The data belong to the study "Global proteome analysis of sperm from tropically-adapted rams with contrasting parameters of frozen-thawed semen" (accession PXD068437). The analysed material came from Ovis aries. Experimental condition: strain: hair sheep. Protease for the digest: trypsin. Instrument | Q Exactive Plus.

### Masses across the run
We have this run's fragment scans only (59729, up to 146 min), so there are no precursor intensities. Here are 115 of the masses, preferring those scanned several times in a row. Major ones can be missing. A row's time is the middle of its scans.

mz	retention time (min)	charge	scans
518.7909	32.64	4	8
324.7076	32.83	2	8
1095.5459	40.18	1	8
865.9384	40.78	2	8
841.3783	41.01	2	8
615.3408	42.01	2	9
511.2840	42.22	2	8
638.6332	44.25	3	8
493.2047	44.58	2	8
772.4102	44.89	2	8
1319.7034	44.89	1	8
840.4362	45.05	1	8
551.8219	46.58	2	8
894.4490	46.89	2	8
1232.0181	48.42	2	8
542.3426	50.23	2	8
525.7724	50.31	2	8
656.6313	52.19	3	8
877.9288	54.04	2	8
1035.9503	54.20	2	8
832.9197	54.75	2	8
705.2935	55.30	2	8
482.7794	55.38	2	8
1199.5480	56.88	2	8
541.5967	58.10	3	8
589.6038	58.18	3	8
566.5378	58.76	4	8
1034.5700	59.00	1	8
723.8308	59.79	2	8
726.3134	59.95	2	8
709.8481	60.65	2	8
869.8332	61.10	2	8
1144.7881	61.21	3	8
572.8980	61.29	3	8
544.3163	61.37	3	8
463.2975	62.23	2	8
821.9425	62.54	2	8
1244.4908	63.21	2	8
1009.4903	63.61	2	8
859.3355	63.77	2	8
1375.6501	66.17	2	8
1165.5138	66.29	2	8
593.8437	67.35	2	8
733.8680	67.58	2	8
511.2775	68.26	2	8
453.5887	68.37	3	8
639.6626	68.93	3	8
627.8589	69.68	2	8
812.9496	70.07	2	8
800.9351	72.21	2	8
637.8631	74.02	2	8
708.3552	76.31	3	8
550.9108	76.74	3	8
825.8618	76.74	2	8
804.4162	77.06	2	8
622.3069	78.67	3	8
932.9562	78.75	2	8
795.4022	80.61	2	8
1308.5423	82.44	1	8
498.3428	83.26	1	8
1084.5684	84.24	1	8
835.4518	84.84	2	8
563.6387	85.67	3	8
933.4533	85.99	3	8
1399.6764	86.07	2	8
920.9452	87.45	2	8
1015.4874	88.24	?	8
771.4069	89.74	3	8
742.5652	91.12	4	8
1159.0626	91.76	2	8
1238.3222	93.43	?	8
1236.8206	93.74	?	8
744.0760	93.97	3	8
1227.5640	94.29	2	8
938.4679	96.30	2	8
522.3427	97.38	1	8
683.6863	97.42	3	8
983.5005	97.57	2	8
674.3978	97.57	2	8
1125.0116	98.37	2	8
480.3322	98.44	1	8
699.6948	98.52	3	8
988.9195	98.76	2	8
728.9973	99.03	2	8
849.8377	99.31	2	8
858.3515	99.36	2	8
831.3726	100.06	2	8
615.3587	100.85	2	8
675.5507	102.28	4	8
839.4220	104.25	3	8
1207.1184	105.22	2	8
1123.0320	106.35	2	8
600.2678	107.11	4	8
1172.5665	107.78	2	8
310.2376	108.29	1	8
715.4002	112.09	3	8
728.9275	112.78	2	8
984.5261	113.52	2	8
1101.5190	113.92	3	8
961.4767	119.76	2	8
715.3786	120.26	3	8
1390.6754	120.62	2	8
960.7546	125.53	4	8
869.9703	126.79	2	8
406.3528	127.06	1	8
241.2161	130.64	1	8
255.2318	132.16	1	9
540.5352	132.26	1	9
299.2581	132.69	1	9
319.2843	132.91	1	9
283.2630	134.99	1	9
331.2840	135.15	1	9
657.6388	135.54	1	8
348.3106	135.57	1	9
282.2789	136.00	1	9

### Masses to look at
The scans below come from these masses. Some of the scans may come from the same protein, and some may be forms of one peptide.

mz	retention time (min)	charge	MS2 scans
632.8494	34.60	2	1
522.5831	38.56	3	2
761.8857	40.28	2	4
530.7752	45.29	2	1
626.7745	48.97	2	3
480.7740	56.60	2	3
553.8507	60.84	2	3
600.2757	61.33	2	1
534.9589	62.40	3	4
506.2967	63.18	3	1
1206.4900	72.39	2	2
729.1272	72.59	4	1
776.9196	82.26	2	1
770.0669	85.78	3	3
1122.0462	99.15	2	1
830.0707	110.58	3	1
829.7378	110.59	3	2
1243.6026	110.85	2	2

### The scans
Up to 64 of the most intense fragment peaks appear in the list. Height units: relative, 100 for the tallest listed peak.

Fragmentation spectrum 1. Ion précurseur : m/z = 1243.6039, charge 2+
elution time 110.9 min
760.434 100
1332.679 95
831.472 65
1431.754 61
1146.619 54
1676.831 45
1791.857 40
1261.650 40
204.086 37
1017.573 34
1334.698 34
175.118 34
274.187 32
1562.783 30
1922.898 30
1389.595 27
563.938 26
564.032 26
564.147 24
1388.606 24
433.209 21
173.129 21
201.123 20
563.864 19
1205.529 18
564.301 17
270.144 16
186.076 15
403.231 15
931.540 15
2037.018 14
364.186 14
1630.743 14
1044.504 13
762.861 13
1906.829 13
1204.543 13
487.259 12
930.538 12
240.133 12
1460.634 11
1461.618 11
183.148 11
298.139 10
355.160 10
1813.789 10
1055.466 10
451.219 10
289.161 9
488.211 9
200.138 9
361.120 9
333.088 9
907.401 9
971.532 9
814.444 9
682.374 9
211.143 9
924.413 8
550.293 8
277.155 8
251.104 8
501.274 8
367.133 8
First choice: SLSYLMDNMVADESVAPLFEVR, probability 99%
From: Dynein axonemal heavy chain 17 (DNAH17, A0AC11BM36)
Peaks accounted for: {"y1": 175.118, "y2": 274.187, "y3": 403.231, "y4": 550.293, "y6": 760.434, "y7": 831.472, "y8": 930.538, "y9": 1017.573, "y10": 1146.619, "y11": 1261.650, "y12": 1332.679, "y13": 1431.754, "y14": 1562.783, "y15": 1676.831, "y16": 1791.857, "y17": 1922.898, "b2": 201.123, "b4": 451.219, "b5": 564.301, "b8": 924.413, "b9": 1055.466, "y7-NH3": 814.444, "b3-H2O": 270.144, "b4-H2O": 433.209, "a2": 173.129, "int(PL-CO)": 183.148, "int(PL)": 211.143, "int(SY)": 251.104, "int(YL)": 277.155, "int(MDN)": 361.120, "int(LSY)": 364.186}

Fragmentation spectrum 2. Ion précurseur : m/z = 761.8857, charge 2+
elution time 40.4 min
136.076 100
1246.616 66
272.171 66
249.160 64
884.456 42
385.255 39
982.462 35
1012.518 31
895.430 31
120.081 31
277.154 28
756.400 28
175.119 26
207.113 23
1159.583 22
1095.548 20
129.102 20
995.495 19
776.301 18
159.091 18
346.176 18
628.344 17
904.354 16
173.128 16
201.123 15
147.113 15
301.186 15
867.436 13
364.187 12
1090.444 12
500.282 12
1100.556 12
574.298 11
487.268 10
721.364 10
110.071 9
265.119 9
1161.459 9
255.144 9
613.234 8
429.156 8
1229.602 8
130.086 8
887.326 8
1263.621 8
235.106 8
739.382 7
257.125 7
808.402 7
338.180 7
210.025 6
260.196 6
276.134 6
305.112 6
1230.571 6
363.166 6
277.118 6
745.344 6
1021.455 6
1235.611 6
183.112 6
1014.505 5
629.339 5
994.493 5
First choice: YLSFQQQQDIPR, probability 99%
From: Dynein axonemal heavy chain 17 (DNAH17, A0AC11BM36)
Peaks accounted for: {"y1": 175.119, "y2": 272.171, "y3": 385.255, "y4": 500.282, "y5": 628.344, "y6": 756.400, "y7": 884.456, "y8": 1012.518, "y9": 1159.583, "y10": 1246.616, "b2": 277.154, "b3": 364.187, "b7": 895.430, "y2-NH3": 255.144, "y7-NH3": 867.436, "y8-NH3": 995.495, "b3-H2O": 346.176, "a2": 249.160, "int(LS-CO)": 173.128, "int(LS-H2O)": 183.112, "int(LS)": 201.123, "int(SF-CO)": 207.113, "int(SF)": 235.106, "int(QQ)": 257.125, "int(FQ)": 276.134, "int(SFQ)": 363.166, "Imm-F": 120.081, "Imm-Y": 136.076}

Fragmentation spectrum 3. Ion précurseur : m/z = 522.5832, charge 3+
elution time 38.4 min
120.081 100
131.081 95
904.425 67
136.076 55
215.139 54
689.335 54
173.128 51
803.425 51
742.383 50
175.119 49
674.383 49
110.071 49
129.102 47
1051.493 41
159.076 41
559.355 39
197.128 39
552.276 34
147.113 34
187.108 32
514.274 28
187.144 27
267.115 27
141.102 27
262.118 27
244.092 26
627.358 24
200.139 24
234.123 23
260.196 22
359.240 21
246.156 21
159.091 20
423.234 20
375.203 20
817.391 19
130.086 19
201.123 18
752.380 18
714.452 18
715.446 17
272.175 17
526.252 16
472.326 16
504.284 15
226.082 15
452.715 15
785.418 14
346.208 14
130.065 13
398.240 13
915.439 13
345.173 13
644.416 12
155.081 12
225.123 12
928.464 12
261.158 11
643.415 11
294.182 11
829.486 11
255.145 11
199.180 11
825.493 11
First choice: SAENLFSQHETFR, probability 99%
From: Dynein axonemal heavy chain 17 (DNAH17, A0AC11BM36)
Peaks accounted for: {"y1": 175.119, "y3": 423.234, "y4": 552.276, "y5": 689.335, "y5++": 345.173, "y6": 817.391, "y7": 904.425, "y7++": 452.715, "y8": 1051.493, "y8++": 526.252, "b2": 159.076, "a2": 131.081, "int(NLF)": 375.203, "Imm-H": 110.071, "Imm-F": 120.081}

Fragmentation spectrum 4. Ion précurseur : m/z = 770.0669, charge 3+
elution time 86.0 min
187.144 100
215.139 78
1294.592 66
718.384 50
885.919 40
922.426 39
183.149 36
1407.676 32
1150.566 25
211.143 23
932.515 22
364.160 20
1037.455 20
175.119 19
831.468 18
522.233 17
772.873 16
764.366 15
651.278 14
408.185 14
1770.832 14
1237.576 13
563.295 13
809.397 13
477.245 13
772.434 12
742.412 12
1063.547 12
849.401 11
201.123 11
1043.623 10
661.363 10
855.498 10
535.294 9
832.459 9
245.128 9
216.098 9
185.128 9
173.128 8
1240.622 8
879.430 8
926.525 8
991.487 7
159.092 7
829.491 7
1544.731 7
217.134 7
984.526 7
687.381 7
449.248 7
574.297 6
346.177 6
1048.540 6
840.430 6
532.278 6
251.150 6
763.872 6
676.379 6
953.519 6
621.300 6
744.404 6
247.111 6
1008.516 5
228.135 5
First choice: TLLPIPEHLGSLDGTLESMER, probability 99%
From: Dynein axonemal heavy chain 17 (DNAH17, A0AC11BM36)
Peaks accounted for: {"y1": 175.119, "y4": 522.233, "y5": 651.278, "y6": 764.366, "y8": 922.426, "y9": 1037.455, "y11": 1237.576, "y12": 1294.592, "y13": 1407.676, "y14": 1544.731, "y14++": 772.873, "y16": 1770.832, "y16++": 885.919, "b2": 215.139, "y14-H2O++": 763.872, "a2": 187.144, "int(SL-CO)": 173.128, "int(LP-CO)": 183.149, "int(SL)": 201.123, "int(LP)": 211.143, "int(HL)": 251.150, "int(PEH)": 364.160, "int(IPEH)": 477.245, "int(PIPEH)": 574.297, "int(PEHLGS)": 621.300, "int(PIPEHL)": 687.381}

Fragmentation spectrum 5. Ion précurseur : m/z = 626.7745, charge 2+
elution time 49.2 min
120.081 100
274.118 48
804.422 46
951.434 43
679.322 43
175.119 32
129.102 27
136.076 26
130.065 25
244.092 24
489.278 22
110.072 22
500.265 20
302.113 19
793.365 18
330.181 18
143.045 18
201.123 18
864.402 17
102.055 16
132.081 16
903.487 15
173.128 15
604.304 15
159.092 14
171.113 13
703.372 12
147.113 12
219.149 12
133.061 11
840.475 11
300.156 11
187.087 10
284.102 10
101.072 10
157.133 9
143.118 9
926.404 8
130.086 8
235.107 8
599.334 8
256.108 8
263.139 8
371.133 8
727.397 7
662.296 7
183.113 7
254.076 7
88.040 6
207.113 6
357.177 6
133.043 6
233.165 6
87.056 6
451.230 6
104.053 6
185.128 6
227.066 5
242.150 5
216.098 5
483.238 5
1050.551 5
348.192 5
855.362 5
First choice: DWSANPMFER, probability 99%
From: Dynein axonemal heavy chain 17 (DNAH17, A0AC11BM36)
Peaks accounted for: {"y1": 175.119, "y3": 451.230, "y5": 679.322, "y6": 793.365, "y7": 864.402, "y8": 951.434, "b2": 302.113, "y5-NH3": 662.296, "b2-H2O": 284.102, "b3-H2O": 371.133, "a1": 88.040, "a2": 274.118, "Imm-N": 87.056, "Imm-E": 102.055, "Imm-M": 104.053, "Imm-F": 120.081, "Imm-W": 159.092}
Likely also present: LSFVTVDSNLR (2+), giving b2 201.123, b3 348.192, y4 489.278, y5 604.304, y6 703.372, y7 804.422, y8 903.487, y9 1050.551

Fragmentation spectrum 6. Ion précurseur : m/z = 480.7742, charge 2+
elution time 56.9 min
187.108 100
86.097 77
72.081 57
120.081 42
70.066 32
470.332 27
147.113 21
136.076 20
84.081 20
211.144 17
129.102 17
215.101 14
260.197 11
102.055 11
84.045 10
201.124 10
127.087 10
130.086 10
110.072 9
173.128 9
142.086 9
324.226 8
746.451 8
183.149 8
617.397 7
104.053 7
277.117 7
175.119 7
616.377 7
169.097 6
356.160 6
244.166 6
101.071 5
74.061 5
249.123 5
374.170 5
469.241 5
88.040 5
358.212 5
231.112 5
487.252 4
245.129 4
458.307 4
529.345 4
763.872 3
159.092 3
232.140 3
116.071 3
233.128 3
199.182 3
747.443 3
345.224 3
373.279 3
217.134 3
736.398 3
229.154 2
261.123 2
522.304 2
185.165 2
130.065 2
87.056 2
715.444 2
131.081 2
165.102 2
First choice: DVEFPLIK, probability 99%
From: Dynein axonemal heavy chain 17 (DNAH17, A0AC11BM36)
Peaks accounted for: {"y1": 147.113, "y2": 260.197, "y3": 373.279, "y4": 470.332, "y5": 617.397, "y6": 746.451, "b2": 215.101, "y1-H2O": 129.102, "y1-NH3": 130.086, "a1": 88.040, "a2": 187.108, "int(PL-CO)": 183.149, "int(PL)": 211.144, "int(FP-CO)": 217.134, "int(FP)": 245.129, "int(EF-CO)": 249.123, "int(EF)": 277.117, "int(PLI)": 324.226, "int(EFP-H2O)": 356.160, "int(FPL)": 358.212, "int(EFP)": 374.170, "int(EFPL)": 487.252, "Imm-P": 70.066, "Imm-V": 72.081, "Imm-E-H2O": 84.045, "Imm-K-NH3": 84.081, "Imm-L/I": 86.097, "Imm-E": 102.055, "Imm-F": 120.081}

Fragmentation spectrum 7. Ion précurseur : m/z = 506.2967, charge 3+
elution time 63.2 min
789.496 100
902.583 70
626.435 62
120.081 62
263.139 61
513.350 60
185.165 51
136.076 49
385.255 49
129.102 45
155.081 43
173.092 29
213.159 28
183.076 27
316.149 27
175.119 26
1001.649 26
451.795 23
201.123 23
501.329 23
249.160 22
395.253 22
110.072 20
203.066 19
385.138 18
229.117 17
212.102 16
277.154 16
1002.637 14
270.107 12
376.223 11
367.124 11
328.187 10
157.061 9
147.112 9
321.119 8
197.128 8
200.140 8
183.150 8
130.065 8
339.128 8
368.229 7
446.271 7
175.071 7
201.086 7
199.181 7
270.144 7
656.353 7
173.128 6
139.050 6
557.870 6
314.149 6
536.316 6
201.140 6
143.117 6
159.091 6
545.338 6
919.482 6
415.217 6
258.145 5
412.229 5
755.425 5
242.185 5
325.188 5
First choice: EASDIVLYLKPLR, probability 99%
From: Dynein axonemal heavy chain 17 (DNAH17, A0AC11BM36)
Peaks accounted for: {"y1": 175.119, "y3": 385.255, "y4": 513.350, "y5": 626.435, "y6": 789.496, "y6++": 395.253, "y7": 902.583, "y7++": 451.795, "y8": 1001.649, "y8++": 501.329, "y9++": 557.870, "b2": 201.086, "y3-NH3": 368.229, "b2-H2O": 183.076, "b3-H2O": 270.107, "b4-H2O": 385.138, "a2": 173.092, "int(SD-CO)": 175.071, "int(IV-CO)": 185.165, "int(DI-CO)": 201.123, "int(SD)": 203.066, "int(IV)": 213.159, "int(DI)": 229.117, "int(LK)": 242.185, "int(LY-CO)": 249.160, "int(LY)": 277.154, "int(SDI)": 316.149, "int(DIV)": 328.187, "int(VLY)": 376.223, "int(SDIV)": 415.217, "Imm-Y": 136.076}

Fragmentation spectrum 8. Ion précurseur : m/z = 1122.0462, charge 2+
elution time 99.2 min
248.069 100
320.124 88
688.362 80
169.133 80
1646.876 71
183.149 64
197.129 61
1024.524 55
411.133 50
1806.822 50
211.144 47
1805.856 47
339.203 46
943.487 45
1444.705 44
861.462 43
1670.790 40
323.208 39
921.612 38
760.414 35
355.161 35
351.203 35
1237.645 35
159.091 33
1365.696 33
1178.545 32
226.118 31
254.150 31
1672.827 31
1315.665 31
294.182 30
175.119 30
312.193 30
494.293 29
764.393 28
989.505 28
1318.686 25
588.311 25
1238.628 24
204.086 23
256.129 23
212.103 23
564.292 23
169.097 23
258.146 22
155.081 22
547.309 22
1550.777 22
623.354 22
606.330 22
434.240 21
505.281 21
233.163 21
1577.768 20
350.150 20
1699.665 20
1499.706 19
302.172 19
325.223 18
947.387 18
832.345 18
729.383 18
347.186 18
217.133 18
First choice: SC(cam)YWPALQNVYTNVTEGLK, probability 99%
From: Dynein axonemal heavy chain 17 (DNAH17, A0AC11BM36)
Peaks accounted for: {"y5": 547.309, "y7": 760.414, "y8": 861.462, "y9": 1024.524, "y11": 1237.645, "y12": 1365.696, "y15": 1646.876, "b2": 248.069, "b3": 411.133, "y17-H2O++": 989.505, "Imm-W": 159.091}

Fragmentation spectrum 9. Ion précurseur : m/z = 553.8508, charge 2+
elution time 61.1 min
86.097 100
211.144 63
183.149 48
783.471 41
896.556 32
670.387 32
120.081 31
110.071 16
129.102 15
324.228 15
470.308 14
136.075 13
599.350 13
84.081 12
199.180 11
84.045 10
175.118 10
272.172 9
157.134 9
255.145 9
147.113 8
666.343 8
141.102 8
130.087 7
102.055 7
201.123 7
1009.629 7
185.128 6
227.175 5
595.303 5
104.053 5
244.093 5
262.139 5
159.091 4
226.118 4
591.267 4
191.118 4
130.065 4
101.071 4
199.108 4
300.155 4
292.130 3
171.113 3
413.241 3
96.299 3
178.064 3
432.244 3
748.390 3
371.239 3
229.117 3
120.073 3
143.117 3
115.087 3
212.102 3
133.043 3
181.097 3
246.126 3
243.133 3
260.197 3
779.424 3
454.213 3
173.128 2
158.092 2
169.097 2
First choice: PLILAEVVPR, probability 99%
From: Dynein axonemal heavy chain 17 (DNAH17, A0AC11BM36)
Peaks accounted for: {"y1": 175.118, "y2": 272.172, "y3": 371.239, "y4": 470.308, "y5": 599.350, "y6": 670.387, "y7": 783.471, "y8": 896.556, "b2": 211.144, "b3": 324.228, "y1-NH3": 158.092, "y2-NH3": 255.145, "a2": 183.149, "int(LA-CO)": 157.134, "int(LA)": 185.128, "int(LI-CO)": 199.180, "int(EV-CO)": 201.123, "int(LI)": 227.175, "int(EV)": 229.117, "int(AEV)": 300.155, "int(LAEV)": 413.241, "Imm-E-H2O": 84.045, "Imm-L/I": 86.097, "Imm-E": 102.055}

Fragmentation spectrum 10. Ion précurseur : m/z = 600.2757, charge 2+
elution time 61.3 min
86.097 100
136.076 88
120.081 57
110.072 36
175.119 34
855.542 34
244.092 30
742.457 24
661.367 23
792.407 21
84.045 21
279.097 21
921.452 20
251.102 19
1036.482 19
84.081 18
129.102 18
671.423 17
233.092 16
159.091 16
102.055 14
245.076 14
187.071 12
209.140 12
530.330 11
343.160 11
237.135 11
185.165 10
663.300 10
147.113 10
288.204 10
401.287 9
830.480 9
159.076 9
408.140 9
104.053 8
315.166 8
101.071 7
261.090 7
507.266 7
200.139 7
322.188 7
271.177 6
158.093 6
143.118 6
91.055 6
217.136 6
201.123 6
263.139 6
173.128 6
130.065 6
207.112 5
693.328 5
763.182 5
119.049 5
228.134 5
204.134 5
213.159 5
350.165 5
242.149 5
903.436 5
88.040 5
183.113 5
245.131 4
First choice: YDEMMELLR, probability 99%
From: Dynein axonemal heavy chain 17 (DNAH17, A0AC11BM36)
Peaks accounted for: {"y1": 175.119, "y2": 288.204, "y3": 401.287, "y4": 530.330, "y5": 661.367, "y6": 792.407, "y7": 921.452, "y8": 1036.482, "b2": 279.097, "b3": 408.140, "y1-NH3": 158.093, "y2-NH3": 271.177, "y5-H2O++": 322.188, "y7-H2O": 903.436, "b2-H2O": 261.090, "a2": 251.102, "int(DE)": 245.076, "Imm-E-H2O": 84.045, "Imm-L/I": 86.097, "Imm-D": 88.040, "Imm-E": 102.055, "Imm-M": 104.053, "Imm-Y": 136.076}
Likely also present: DAGVIAGLNVLR (2+), giving b2 187.071, b3 244.092, b4 343.160, y6 671.423, y7 742.457, y8 855.542

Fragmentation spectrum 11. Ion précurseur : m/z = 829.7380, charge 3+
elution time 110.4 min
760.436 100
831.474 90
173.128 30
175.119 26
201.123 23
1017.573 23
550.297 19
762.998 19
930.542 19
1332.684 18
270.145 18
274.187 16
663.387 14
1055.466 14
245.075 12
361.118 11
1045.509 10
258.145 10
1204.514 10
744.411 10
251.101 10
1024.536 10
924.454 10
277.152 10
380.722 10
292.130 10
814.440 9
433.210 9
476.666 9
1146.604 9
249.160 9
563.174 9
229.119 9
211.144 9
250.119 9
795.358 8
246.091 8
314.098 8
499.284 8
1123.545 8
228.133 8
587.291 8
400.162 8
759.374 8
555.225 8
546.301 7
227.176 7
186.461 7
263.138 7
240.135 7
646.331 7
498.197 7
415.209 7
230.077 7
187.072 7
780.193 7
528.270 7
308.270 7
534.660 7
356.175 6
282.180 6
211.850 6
First choice: SLSYLMDNMVADESVAPLFEVR with an M+1 precursor, probability 99%
From: Dynein axonemal heavy chain 17 (DNAH17, A0AC11BM36)
Peaks accounted for: {"y1": 175.119, "y2": 274.187, "y4": 550.297, "y5": 663.387, "y6": 760.436, "y6++": 380.722, "y7": 831.474, "y8": 930.542, "y9": 1017.573, "y10": 1146.604, "y12": 1332.684, "b2": 201.123, "b9": 1055.466, "y7-NH3": 814.440, "b3-H2O": 270.145, "b4-H2O": 433.210, "a2": 173.128, "int(AD)": 187.072, "int(PL)": 211.144, "int(EV)": 229.119, "int(DN)": 230.077, "int(SVA-H2O)": 240.135, "int(DE)": 245.075, "int(NM)": 246.091, "int(SY)": 251.101, "int(SVA)": 258.145, "int(APL)": 282.180, "int(MDN)": 361.118}

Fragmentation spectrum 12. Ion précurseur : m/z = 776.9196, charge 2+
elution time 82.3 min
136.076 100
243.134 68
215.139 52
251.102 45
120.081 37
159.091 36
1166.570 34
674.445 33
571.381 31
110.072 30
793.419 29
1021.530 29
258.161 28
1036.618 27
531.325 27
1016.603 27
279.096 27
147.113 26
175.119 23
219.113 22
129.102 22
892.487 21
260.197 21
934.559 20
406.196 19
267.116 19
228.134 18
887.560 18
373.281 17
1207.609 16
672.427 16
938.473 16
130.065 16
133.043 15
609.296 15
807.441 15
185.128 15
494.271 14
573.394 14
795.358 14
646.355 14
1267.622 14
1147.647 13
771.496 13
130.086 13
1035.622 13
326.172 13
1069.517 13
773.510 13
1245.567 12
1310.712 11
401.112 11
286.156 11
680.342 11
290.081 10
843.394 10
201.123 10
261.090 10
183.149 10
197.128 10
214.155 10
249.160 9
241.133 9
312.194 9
First choice: LEYMENVTSLILK, probability 99%
From: Dynein axonemal heavy chain 17 (DNAH17, A0AC11BM36)
Peaks accounted for: {"y1": 147.113, "y2": 260.197, "y3": 373.281, "y5": 573.394, "y6": 674.445, "y7": 773.510, "y8": 887.560, "y9": 1016.603, "y10": 1147.647, "y11": 1310.712, "b2": 243.134, "b3": 406.196, "y1-H2O": 129.102, "y1-NH3": 130.086, "a2": 215.139, "Imm-Y": 136.076}
Likely also present: DYLNLYVTPTLLK (2+), giving b2 279.096, y5 571.381, y6 672.427, y7 771.496, y8 934.559

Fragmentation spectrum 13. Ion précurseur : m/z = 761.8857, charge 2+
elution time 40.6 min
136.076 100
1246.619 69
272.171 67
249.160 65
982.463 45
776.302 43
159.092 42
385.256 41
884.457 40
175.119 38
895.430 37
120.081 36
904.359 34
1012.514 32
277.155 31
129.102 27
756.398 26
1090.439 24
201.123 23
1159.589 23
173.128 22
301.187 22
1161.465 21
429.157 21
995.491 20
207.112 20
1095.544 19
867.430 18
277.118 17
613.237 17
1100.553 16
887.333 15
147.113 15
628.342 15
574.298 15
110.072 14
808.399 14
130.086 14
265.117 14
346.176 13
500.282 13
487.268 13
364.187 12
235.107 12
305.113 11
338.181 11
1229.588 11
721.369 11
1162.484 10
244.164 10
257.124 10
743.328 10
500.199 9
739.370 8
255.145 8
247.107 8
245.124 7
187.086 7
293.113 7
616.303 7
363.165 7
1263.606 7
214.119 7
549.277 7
Same precursor as scan 2 and at about the same time. The peaks in common include that scan's y3, y4, y5, y6, y7, y8, y9 and y10.
First choice: YLSFQQQQDIPR, probability 99%
From: Dynein axonemal heavy chain 17 (DNAH17, A0AC11BM36)
Peaks accounted for: {"y1": 175.119, "y2": 272.171, "y3": 385.256, "y4": 500.282, "y5": 628.342, "y6": 756.398, "y7": 884.457, "y8": 1012.514, "y9": 1159.589, "y10": 1246.619, "b2": 277.155, "b3": 364.187, "b7": 895.430, "y2-NH3": 255.145, "y6-NH3": 739.370, "y7-NH3": 867.430, "y8-NH3": 995.491, "y10-NH3": 1229.588, "b3-H2O": 346.176, "a2": 249.160, "int(LS-CO)": 173.128, "int(LS)": 201.123, "int(SF-CO)": 207.112, "int(SF)": 235.107, "int(QQ)": 257.124, "int(SFQ)": 363.165, "Imm-F": 120.081, "Imm-Y": 136.076}

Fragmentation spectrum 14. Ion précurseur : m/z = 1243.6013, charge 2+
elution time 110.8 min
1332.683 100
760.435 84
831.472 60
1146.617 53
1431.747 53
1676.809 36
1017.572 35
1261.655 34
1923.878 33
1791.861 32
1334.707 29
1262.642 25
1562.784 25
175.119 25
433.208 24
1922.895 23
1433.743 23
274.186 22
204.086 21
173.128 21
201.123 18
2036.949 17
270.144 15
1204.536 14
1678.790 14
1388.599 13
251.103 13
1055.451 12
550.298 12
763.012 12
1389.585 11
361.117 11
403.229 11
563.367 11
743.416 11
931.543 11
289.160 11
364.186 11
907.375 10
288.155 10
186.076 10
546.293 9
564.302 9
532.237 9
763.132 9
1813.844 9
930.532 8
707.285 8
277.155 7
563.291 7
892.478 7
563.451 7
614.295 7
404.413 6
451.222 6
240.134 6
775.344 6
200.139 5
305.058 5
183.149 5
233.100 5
Same precursor as scan 1 and at about the same time. Shared peaks include scan 1's y8, y9, y10, y12, y13, y14, y16 and y17.
First choice: SLSYLMDNMVADESVAPLFEVR, probability 99%
From: Dynein axonemal heavy chain 17 (DNAH17, A0AC11BM36)
Peaks accounted for: {"y1": 175.119, "y2": 274.186, "y3": 403.229, "y4": 550.298, "y6": 760.435, "y7": 831.472, "y8": 930.532, "y9": 1017.572, "y10": 1146.617, "y12": 1332.683, "y13": 1431.747, "y14": 1562.784, "y16": 1791.861, "y17": 1922.895, "b2": 201.123, "b3": 288.155, "b4": 451.222, "b5": 564.302, "b9": 1055.451, "y6-NH3": 743.416, "b3-H2O": 270.144, "b4-H2O": 433.208, "b5-H2O": 546.293, "a2": 173.128, "int(SY)": 251.103, "int(YL)": 277.155, "int(MDN)": 361.117, "int(LSY)": 364.186}

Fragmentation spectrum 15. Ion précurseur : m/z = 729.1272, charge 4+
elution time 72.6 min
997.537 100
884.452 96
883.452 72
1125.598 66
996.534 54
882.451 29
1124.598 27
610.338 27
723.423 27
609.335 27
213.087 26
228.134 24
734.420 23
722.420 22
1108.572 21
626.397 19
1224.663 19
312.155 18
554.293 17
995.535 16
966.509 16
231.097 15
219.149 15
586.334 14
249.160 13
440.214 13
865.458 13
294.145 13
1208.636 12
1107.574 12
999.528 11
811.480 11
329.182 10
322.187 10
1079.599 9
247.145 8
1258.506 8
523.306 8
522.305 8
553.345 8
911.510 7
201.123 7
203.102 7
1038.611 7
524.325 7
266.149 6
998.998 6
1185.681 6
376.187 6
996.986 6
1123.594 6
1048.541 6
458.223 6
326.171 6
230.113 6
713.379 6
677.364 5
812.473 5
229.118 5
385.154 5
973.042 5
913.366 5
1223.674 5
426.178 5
First choice: IYQQWVVGVDKDC(cam)HFNLGQPLIQR, probability 90%
From: Dynein axonemal heavy chain 17 (DNAH17, A0AC11BM36)
Peaks accounted for: {"y5": 626.397, "y7": 811.480, "y9": 1038.611, "y10": 1185.681, "y17++": 998.998, "y18++": 1048.541, "a2": 249.160}

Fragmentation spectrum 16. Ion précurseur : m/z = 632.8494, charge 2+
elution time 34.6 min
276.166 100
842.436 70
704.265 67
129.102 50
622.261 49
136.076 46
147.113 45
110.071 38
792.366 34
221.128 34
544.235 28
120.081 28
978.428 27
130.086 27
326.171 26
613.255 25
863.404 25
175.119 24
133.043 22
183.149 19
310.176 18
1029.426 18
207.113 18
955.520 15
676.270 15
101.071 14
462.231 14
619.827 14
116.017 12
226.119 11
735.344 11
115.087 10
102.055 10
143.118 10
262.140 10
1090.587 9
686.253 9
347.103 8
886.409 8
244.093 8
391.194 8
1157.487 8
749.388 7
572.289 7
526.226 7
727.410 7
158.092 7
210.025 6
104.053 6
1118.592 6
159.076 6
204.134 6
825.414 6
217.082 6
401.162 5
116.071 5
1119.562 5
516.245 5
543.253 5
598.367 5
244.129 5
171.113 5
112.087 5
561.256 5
First choice: RVQTIEDLYK, probability 85% or anything else, probability 15%
From: Dynein axonemal heavy chain 17 (DNAH17, A0AC11BM36)
Peaks accounted for: {"y1": 147.113, "y2": 310.176, "b5": 598.367, "b6": 727.410, "b7": 842.436, "b8": 955.520, "b9": 1118.592, "y1-H2O": 129.102, "y1-NH3": 130.086, "b7-NH3": 825.414, "a9": 1090.587, "Imm-Q": 101.071, "Imm-E": 102.055, "Imm-R-NH3": 112.087, "Imm-Y": 136.076}
Likely also present: EREEC(cam)PLDAGLC(cam)ADTR (3+), giving y1 175.119, y2 276.166, y3 391.194, y4 462.231, b4 544.235, y5 622.261, b5 704.265, y6 735.344, y7 792.366, y8 863.404, y9 978.428, b8 1029.426, b10 1157.487

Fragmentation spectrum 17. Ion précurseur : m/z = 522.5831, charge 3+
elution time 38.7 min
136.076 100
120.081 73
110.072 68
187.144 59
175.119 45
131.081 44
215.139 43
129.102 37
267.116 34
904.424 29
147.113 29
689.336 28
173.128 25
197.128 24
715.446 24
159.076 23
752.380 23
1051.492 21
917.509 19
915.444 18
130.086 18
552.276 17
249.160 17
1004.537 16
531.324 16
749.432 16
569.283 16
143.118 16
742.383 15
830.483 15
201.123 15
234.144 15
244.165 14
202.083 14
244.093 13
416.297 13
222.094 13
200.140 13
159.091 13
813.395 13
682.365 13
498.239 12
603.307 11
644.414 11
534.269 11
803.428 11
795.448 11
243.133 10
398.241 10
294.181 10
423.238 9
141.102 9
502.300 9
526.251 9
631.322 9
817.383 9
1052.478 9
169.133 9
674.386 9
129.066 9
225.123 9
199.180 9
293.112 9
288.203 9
The same precursor as scan 3 and at about the same time. Recurring here: scan 3's b2, y1, y3, y4, y5, y7, y8 and y8++.
First choice: SAENLFSQHETFR, probability 99%
From: Dynein axonemal heavy chain 17 (DNAH17, A0AC11BM36)
Peaks accounted for: {"y1": 175.119, "y3": 423.238, "y4": 552.276, "y5": 689.336, "y7": 904.424, "y8": 1051.492, "y8++": 526.251, "b2": 159.076, "y4-H2O": 534.269, "a2": 131.081, "Imm-H": 110.072, "Imm-F": 120.081}

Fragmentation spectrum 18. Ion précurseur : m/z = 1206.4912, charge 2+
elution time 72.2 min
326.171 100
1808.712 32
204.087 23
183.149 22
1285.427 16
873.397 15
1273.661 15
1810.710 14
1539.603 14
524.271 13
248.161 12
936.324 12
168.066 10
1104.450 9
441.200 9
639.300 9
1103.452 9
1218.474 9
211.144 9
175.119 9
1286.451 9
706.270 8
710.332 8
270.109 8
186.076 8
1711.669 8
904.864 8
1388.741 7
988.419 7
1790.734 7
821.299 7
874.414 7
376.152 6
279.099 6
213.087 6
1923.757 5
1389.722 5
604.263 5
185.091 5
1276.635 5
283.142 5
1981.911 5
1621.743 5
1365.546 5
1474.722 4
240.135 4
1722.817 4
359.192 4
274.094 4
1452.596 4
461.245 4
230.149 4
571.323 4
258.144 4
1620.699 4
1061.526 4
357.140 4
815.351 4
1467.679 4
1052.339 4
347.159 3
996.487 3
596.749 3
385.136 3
First choice: YDPLDPGDSSFDDDYADFETK, probability 99%
From: Dynein axonemal heavy chain 17 (DNAH17, A0AC11BM36)
Peaks accounted for: {"y2": 248.161, "y4": 524.271, "y5": 639.300, "y6": 710.332, "y7": 873.397, "y8": 988.419, "y9": 1103.452, "y10": 1218.474, "y11": 1365.546, "y12": 1452.596, "y15": 1711.669, "y16": 1808.712, "y16++": 904.864, "y17": 1923.757, "b2": 279.099, "b3": 376.152, "b5": 604.263, "b14": 1539.603, "y2-H2O": 230.149, "y3-H2O": 359.192, "y16-H2O": 1790.734, "int(DPG)": 270.109, "int(DPL)": 326.171, "int(PGDS)": 357.140, "int(DPGD)": 385.136, "int(DPLD)": 441.200, "y9 13C": 1104.450}

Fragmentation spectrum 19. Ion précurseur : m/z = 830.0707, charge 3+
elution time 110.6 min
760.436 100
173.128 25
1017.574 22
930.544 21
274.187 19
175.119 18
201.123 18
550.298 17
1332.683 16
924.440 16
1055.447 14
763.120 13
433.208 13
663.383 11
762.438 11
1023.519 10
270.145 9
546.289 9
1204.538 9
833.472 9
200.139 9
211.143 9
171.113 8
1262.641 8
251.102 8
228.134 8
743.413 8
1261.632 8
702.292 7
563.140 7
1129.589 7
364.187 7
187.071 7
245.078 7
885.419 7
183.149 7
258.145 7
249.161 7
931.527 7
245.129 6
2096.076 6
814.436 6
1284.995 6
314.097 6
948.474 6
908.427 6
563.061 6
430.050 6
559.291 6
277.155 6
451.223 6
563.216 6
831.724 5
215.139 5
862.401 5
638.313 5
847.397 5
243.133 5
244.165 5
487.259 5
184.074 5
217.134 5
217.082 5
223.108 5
First choice: SLSYLMDNMVADESVAPLFEVR with an M+2 precursor, probability 99%
From: Dynein axonemal heavy chain 17 (DNAH17, A0AC11BM36)
Peaks accounted for: {"y1": 175.119, "y2": 274.187, "y4": 550.298, "y5": 663.383, "y6": 760.436, "y8": 930.544, "y9": 1017.574, "y11": 1261.632, "y12": 1332.683, "b2": 201.123, "b4": 451.223, "b9": 1055.447, "y6-NH3": 743.413, "y10-NH3": 1129.589, "b3-H2O": 270.145, "b4-H2O": 433.208, "b5-H2O": 546.289, "a2": 173.128, "int(VA)": 171.113, "int(PL-CO)": 183.149, "int(AD)": 187.071, "int(PL)": 211.143, "int(ES)": 217.082, "int(SY-CO)": 223.108, "int(DE)": 245.078, "int(YL-CO)": 249.161, "int(SY)": 251.102, "int(SVA)": 258.145, "int(YL)": 277.155, "int(LSY)": 364.187, "y11 13C": 1262.641}

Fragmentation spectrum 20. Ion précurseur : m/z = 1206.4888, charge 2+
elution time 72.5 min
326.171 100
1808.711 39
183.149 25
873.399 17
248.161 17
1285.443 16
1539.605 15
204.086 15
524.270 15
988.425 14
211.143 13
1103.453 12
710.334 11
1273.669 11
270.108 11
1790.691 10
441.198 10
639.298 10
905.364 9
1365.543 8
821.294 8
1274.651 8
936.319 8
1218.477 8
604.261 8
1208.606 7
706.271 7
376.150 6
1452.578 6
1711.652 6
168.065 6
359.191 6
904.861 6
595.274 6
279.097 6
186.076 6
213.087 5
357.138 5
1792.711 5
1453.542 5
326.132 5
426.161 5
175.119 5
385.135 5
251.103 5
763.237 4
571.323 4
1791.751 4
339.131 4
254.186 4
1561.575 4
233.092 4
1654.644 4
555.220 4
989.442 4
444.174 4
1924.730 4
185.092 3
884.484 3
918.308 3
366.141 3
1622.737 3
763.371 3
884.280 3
Same precursor as scan 18 and at about the same time. Recurring here: scan 18's y8, y9, y10, y11, y12, y15, y16 and y16++.
First choice: YDPLDPGDSSFDDDYADFETK, probability 99%
From: Dynein axonemal heavy chain 17 (DNAH17, A0AC11BM36)
Peaks accounted for: {"y2": 248.161, "y4": 524.270, "y5": 639.298, "y6": 710.334, "y7": 873.399, "y8": 988.425, "y9": 1103.453, "y10": 1218.477, "y11": 1365.543, "y12": 1452.578, "y14": 1654.644, "y15": 1711.652, "y16": 1808.711, "y16++": 904.861, "b2": 279.097, "b3": 376.150, "b5": 604.261, "y3-H2O": 359.191, "y16-H2O": 1790.691, "a2": 251.103, "int(DPG)": 270.108, "int(DPL)": 326.171, "int(PGDS)": 357.138, "int(DPGD)": 385.135, "int(DPLD)": 441.198, "int(PGDSS)": 444.174, "int(PLDPGD)": 595.274, "y16++ 13C": 905.364}

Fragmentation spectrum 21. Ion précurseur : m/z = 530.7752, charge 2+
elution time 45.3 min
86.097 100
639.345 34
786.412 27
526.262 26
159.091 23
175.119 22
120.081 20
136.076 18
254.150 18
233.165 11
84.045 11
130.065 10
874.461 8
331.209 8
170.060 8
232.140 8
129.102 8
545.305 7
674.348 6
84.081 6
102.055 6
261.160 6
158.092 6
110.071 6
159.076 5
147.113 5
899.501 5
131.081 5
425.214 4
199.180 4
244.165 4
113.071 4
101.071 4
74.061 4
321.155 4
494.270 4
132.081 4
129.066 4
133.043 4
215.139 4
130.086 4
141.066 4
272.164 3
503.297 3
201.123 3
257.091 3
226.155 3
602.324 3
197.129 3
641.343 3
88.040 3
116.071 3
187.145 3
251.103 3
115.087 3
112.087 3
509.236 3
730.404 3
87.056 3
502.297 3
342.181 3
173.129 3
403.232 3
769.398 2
First choice: WSLELQER, probability 98%
From: Dynein axonemal heavy chain 17 (DNAH17, A0AC11BM36)
Peaks accounted for: {"y1": 175.119, "y4": 545.305, "y5": 674.348, "y7": 874.461, "y1-NH3": 158.092, "Imm-E-H2O": 84.045, "Imm-L/I": 86.097, "Imm-Q": 101.071, "Imm-E": 102.055, "Imm-R-NH3": 112.087, "Imm-W": 159.091}

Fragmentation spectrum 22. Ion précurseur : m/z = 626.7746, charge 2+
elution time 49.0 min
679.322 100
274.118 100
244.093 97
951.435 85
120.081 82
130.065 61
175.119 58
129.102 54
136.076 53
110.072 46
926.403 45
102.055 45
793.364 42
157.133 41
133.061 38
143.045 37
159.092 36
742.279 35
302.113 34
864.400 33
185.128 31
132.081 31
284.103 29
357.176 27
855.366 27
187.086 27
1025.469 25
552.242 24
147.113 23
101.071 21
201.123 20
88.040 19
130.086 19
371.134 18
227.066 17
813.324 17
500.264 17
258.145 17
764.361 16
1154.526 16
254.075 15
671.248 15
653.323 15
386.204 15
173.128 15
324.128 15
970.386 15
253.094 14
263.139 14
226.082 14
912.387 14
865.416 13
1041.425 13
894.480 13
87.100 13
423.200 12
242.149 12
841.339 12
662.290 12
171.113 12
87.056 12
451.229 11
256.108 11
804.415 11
The same precursor as scan 5 and at about the same time. Shared peaks include that scan's b2, y1, y3, y5, y6, y7 and y8.
First choice: DWSANPMFER, probability 99%
From: Dynein axonemal heavy chain 17 (DNAH17, A0AC11BM36)
Peaks accounted for: {"y1": 175.119, "y3": 451.229, "y5": 679.322, "y6": 793.364, "y7": 864.400, "y8": 951.435, "b2": 302.113, "y5-NH3": 662.290, "b2-H2O": 284.103, "b3-H2O": 371.134, "a1": 88.040, "a2": 274.118, "Imm-N": 87.056, "Imm-E": 102.055, "Imm-F": 120.081, "Imm-W": 159.092}

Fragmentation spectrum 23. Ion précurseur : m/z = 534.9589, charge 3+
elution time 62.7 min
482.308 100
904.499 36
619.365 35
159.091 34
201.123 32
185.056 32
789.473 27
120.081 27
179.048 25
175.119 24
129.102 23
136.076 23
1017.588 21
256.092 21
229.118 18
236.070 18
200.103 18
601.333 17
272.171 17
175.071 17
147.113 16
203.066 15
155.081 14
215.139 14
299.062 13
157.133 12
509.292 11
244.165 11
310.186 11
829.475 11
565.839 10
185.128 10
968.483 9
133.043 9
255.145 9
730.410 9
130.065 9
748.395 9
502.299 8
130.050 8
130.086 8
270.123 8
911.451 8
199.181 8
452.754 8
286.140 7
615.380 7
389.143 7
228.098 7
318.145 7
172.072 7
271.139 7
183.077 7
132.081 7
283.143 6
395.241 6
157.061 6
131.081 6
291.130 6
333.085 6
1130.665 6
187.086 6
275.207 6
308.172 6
First choice: DSAQALLDGLHPLPR, probability 99%
From: Dynein axonemal heavy chain 17 (DNAH17, A0AC11BM36)
Peaks accounted for: {"y1": 175.119, "y2": 272.171, "y4": 482.308, "y5": 619.365, "y5++": 310.186, "y7": 789.473, "y7++": 395.241, "y8": 904.499, "y8++": 452.754, "y9": 1017.588, "y9++": 509.292, "y10": 1130.665, "y10++": 565.839, "b2": 203.066, "y2-NH3": 255.145, "b2-H2O": 185.056, "b3-H2O": 256.092, "a2": 175.071, "int(AL-CO)": 157.133, "int(AL)": 185.128, "int(AQ)": 200.103, "int(LD-CO)": 201.123, "int(LD)": 229.118, "int(AQA)": 271.139, "int(LDG)": 286.140, "int(GLH)": 308.172}

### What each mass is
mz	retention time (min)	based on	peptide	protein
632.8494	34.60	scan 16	RVQTIEDLYK	DNAH17
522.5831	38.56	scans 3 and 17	SAENLFSQHETFR	DNAH17
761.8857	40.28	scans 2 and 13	YLSFQQQQDIPR	DNAH17
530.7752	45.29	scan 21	WSLELQER	DNAH17
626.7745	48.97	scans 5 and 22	DWSANPMFER	DNAH17
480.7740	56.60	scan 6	DVEFPLIK	DNAH17
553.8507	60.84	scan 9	PLILAEVVPR	DNAH17
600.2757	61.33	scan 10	YDEMMELLR	DNAH17
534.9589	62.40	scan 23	DSAQALLDGLHPLPR	DNAH17
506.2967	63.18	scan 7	EASDIVLYLKPLR	DNAH17
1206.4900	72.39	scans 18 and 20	YDPLDPGDSSFDDDYADFETK	DNAH17
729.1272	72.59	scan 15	IYQQWVVGVDKDC(cam)HFNLGQPLIQR	DNAH17
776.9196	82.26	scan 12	LEYMENVTSLILK	DNAH17
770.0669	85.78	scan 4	TLLPIPEHLGSLDGTLESMER	DNAH17
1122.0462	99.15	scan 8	SC(cam)YWPALQNVYTNVTEGLK	DNAH17
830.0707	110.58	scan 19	SLSYLMDNMVADESVAPLFEVR with an M+2 precursor	DNAH17
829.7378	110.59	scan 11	SLSYLMDNMVADESVAPLFEVR with an M+1 precursor	DNAH17
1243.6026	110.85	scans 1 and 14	SLSYLMDNMVADESVAPLFEVR	DNAH17

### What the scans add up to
- Scans 1, 2, 3, 4, 5, 6, 7, 8, 9, 10, 11, 12, 13, 14, 15, 16, 17, 18, 19, 20, 21, 22 and 23: 16 peptides of Dynein axonemal heavy chain 17 (DNAH17, A0AC11BM36). These scans cover residues 9-21, 160-180, 211-225, 262-293, 424-433, 477-497, 536-545, 592-599, 627-635, 641-664, 688-712, 734-741, 799-808 and 882-903 of its 4463 residues.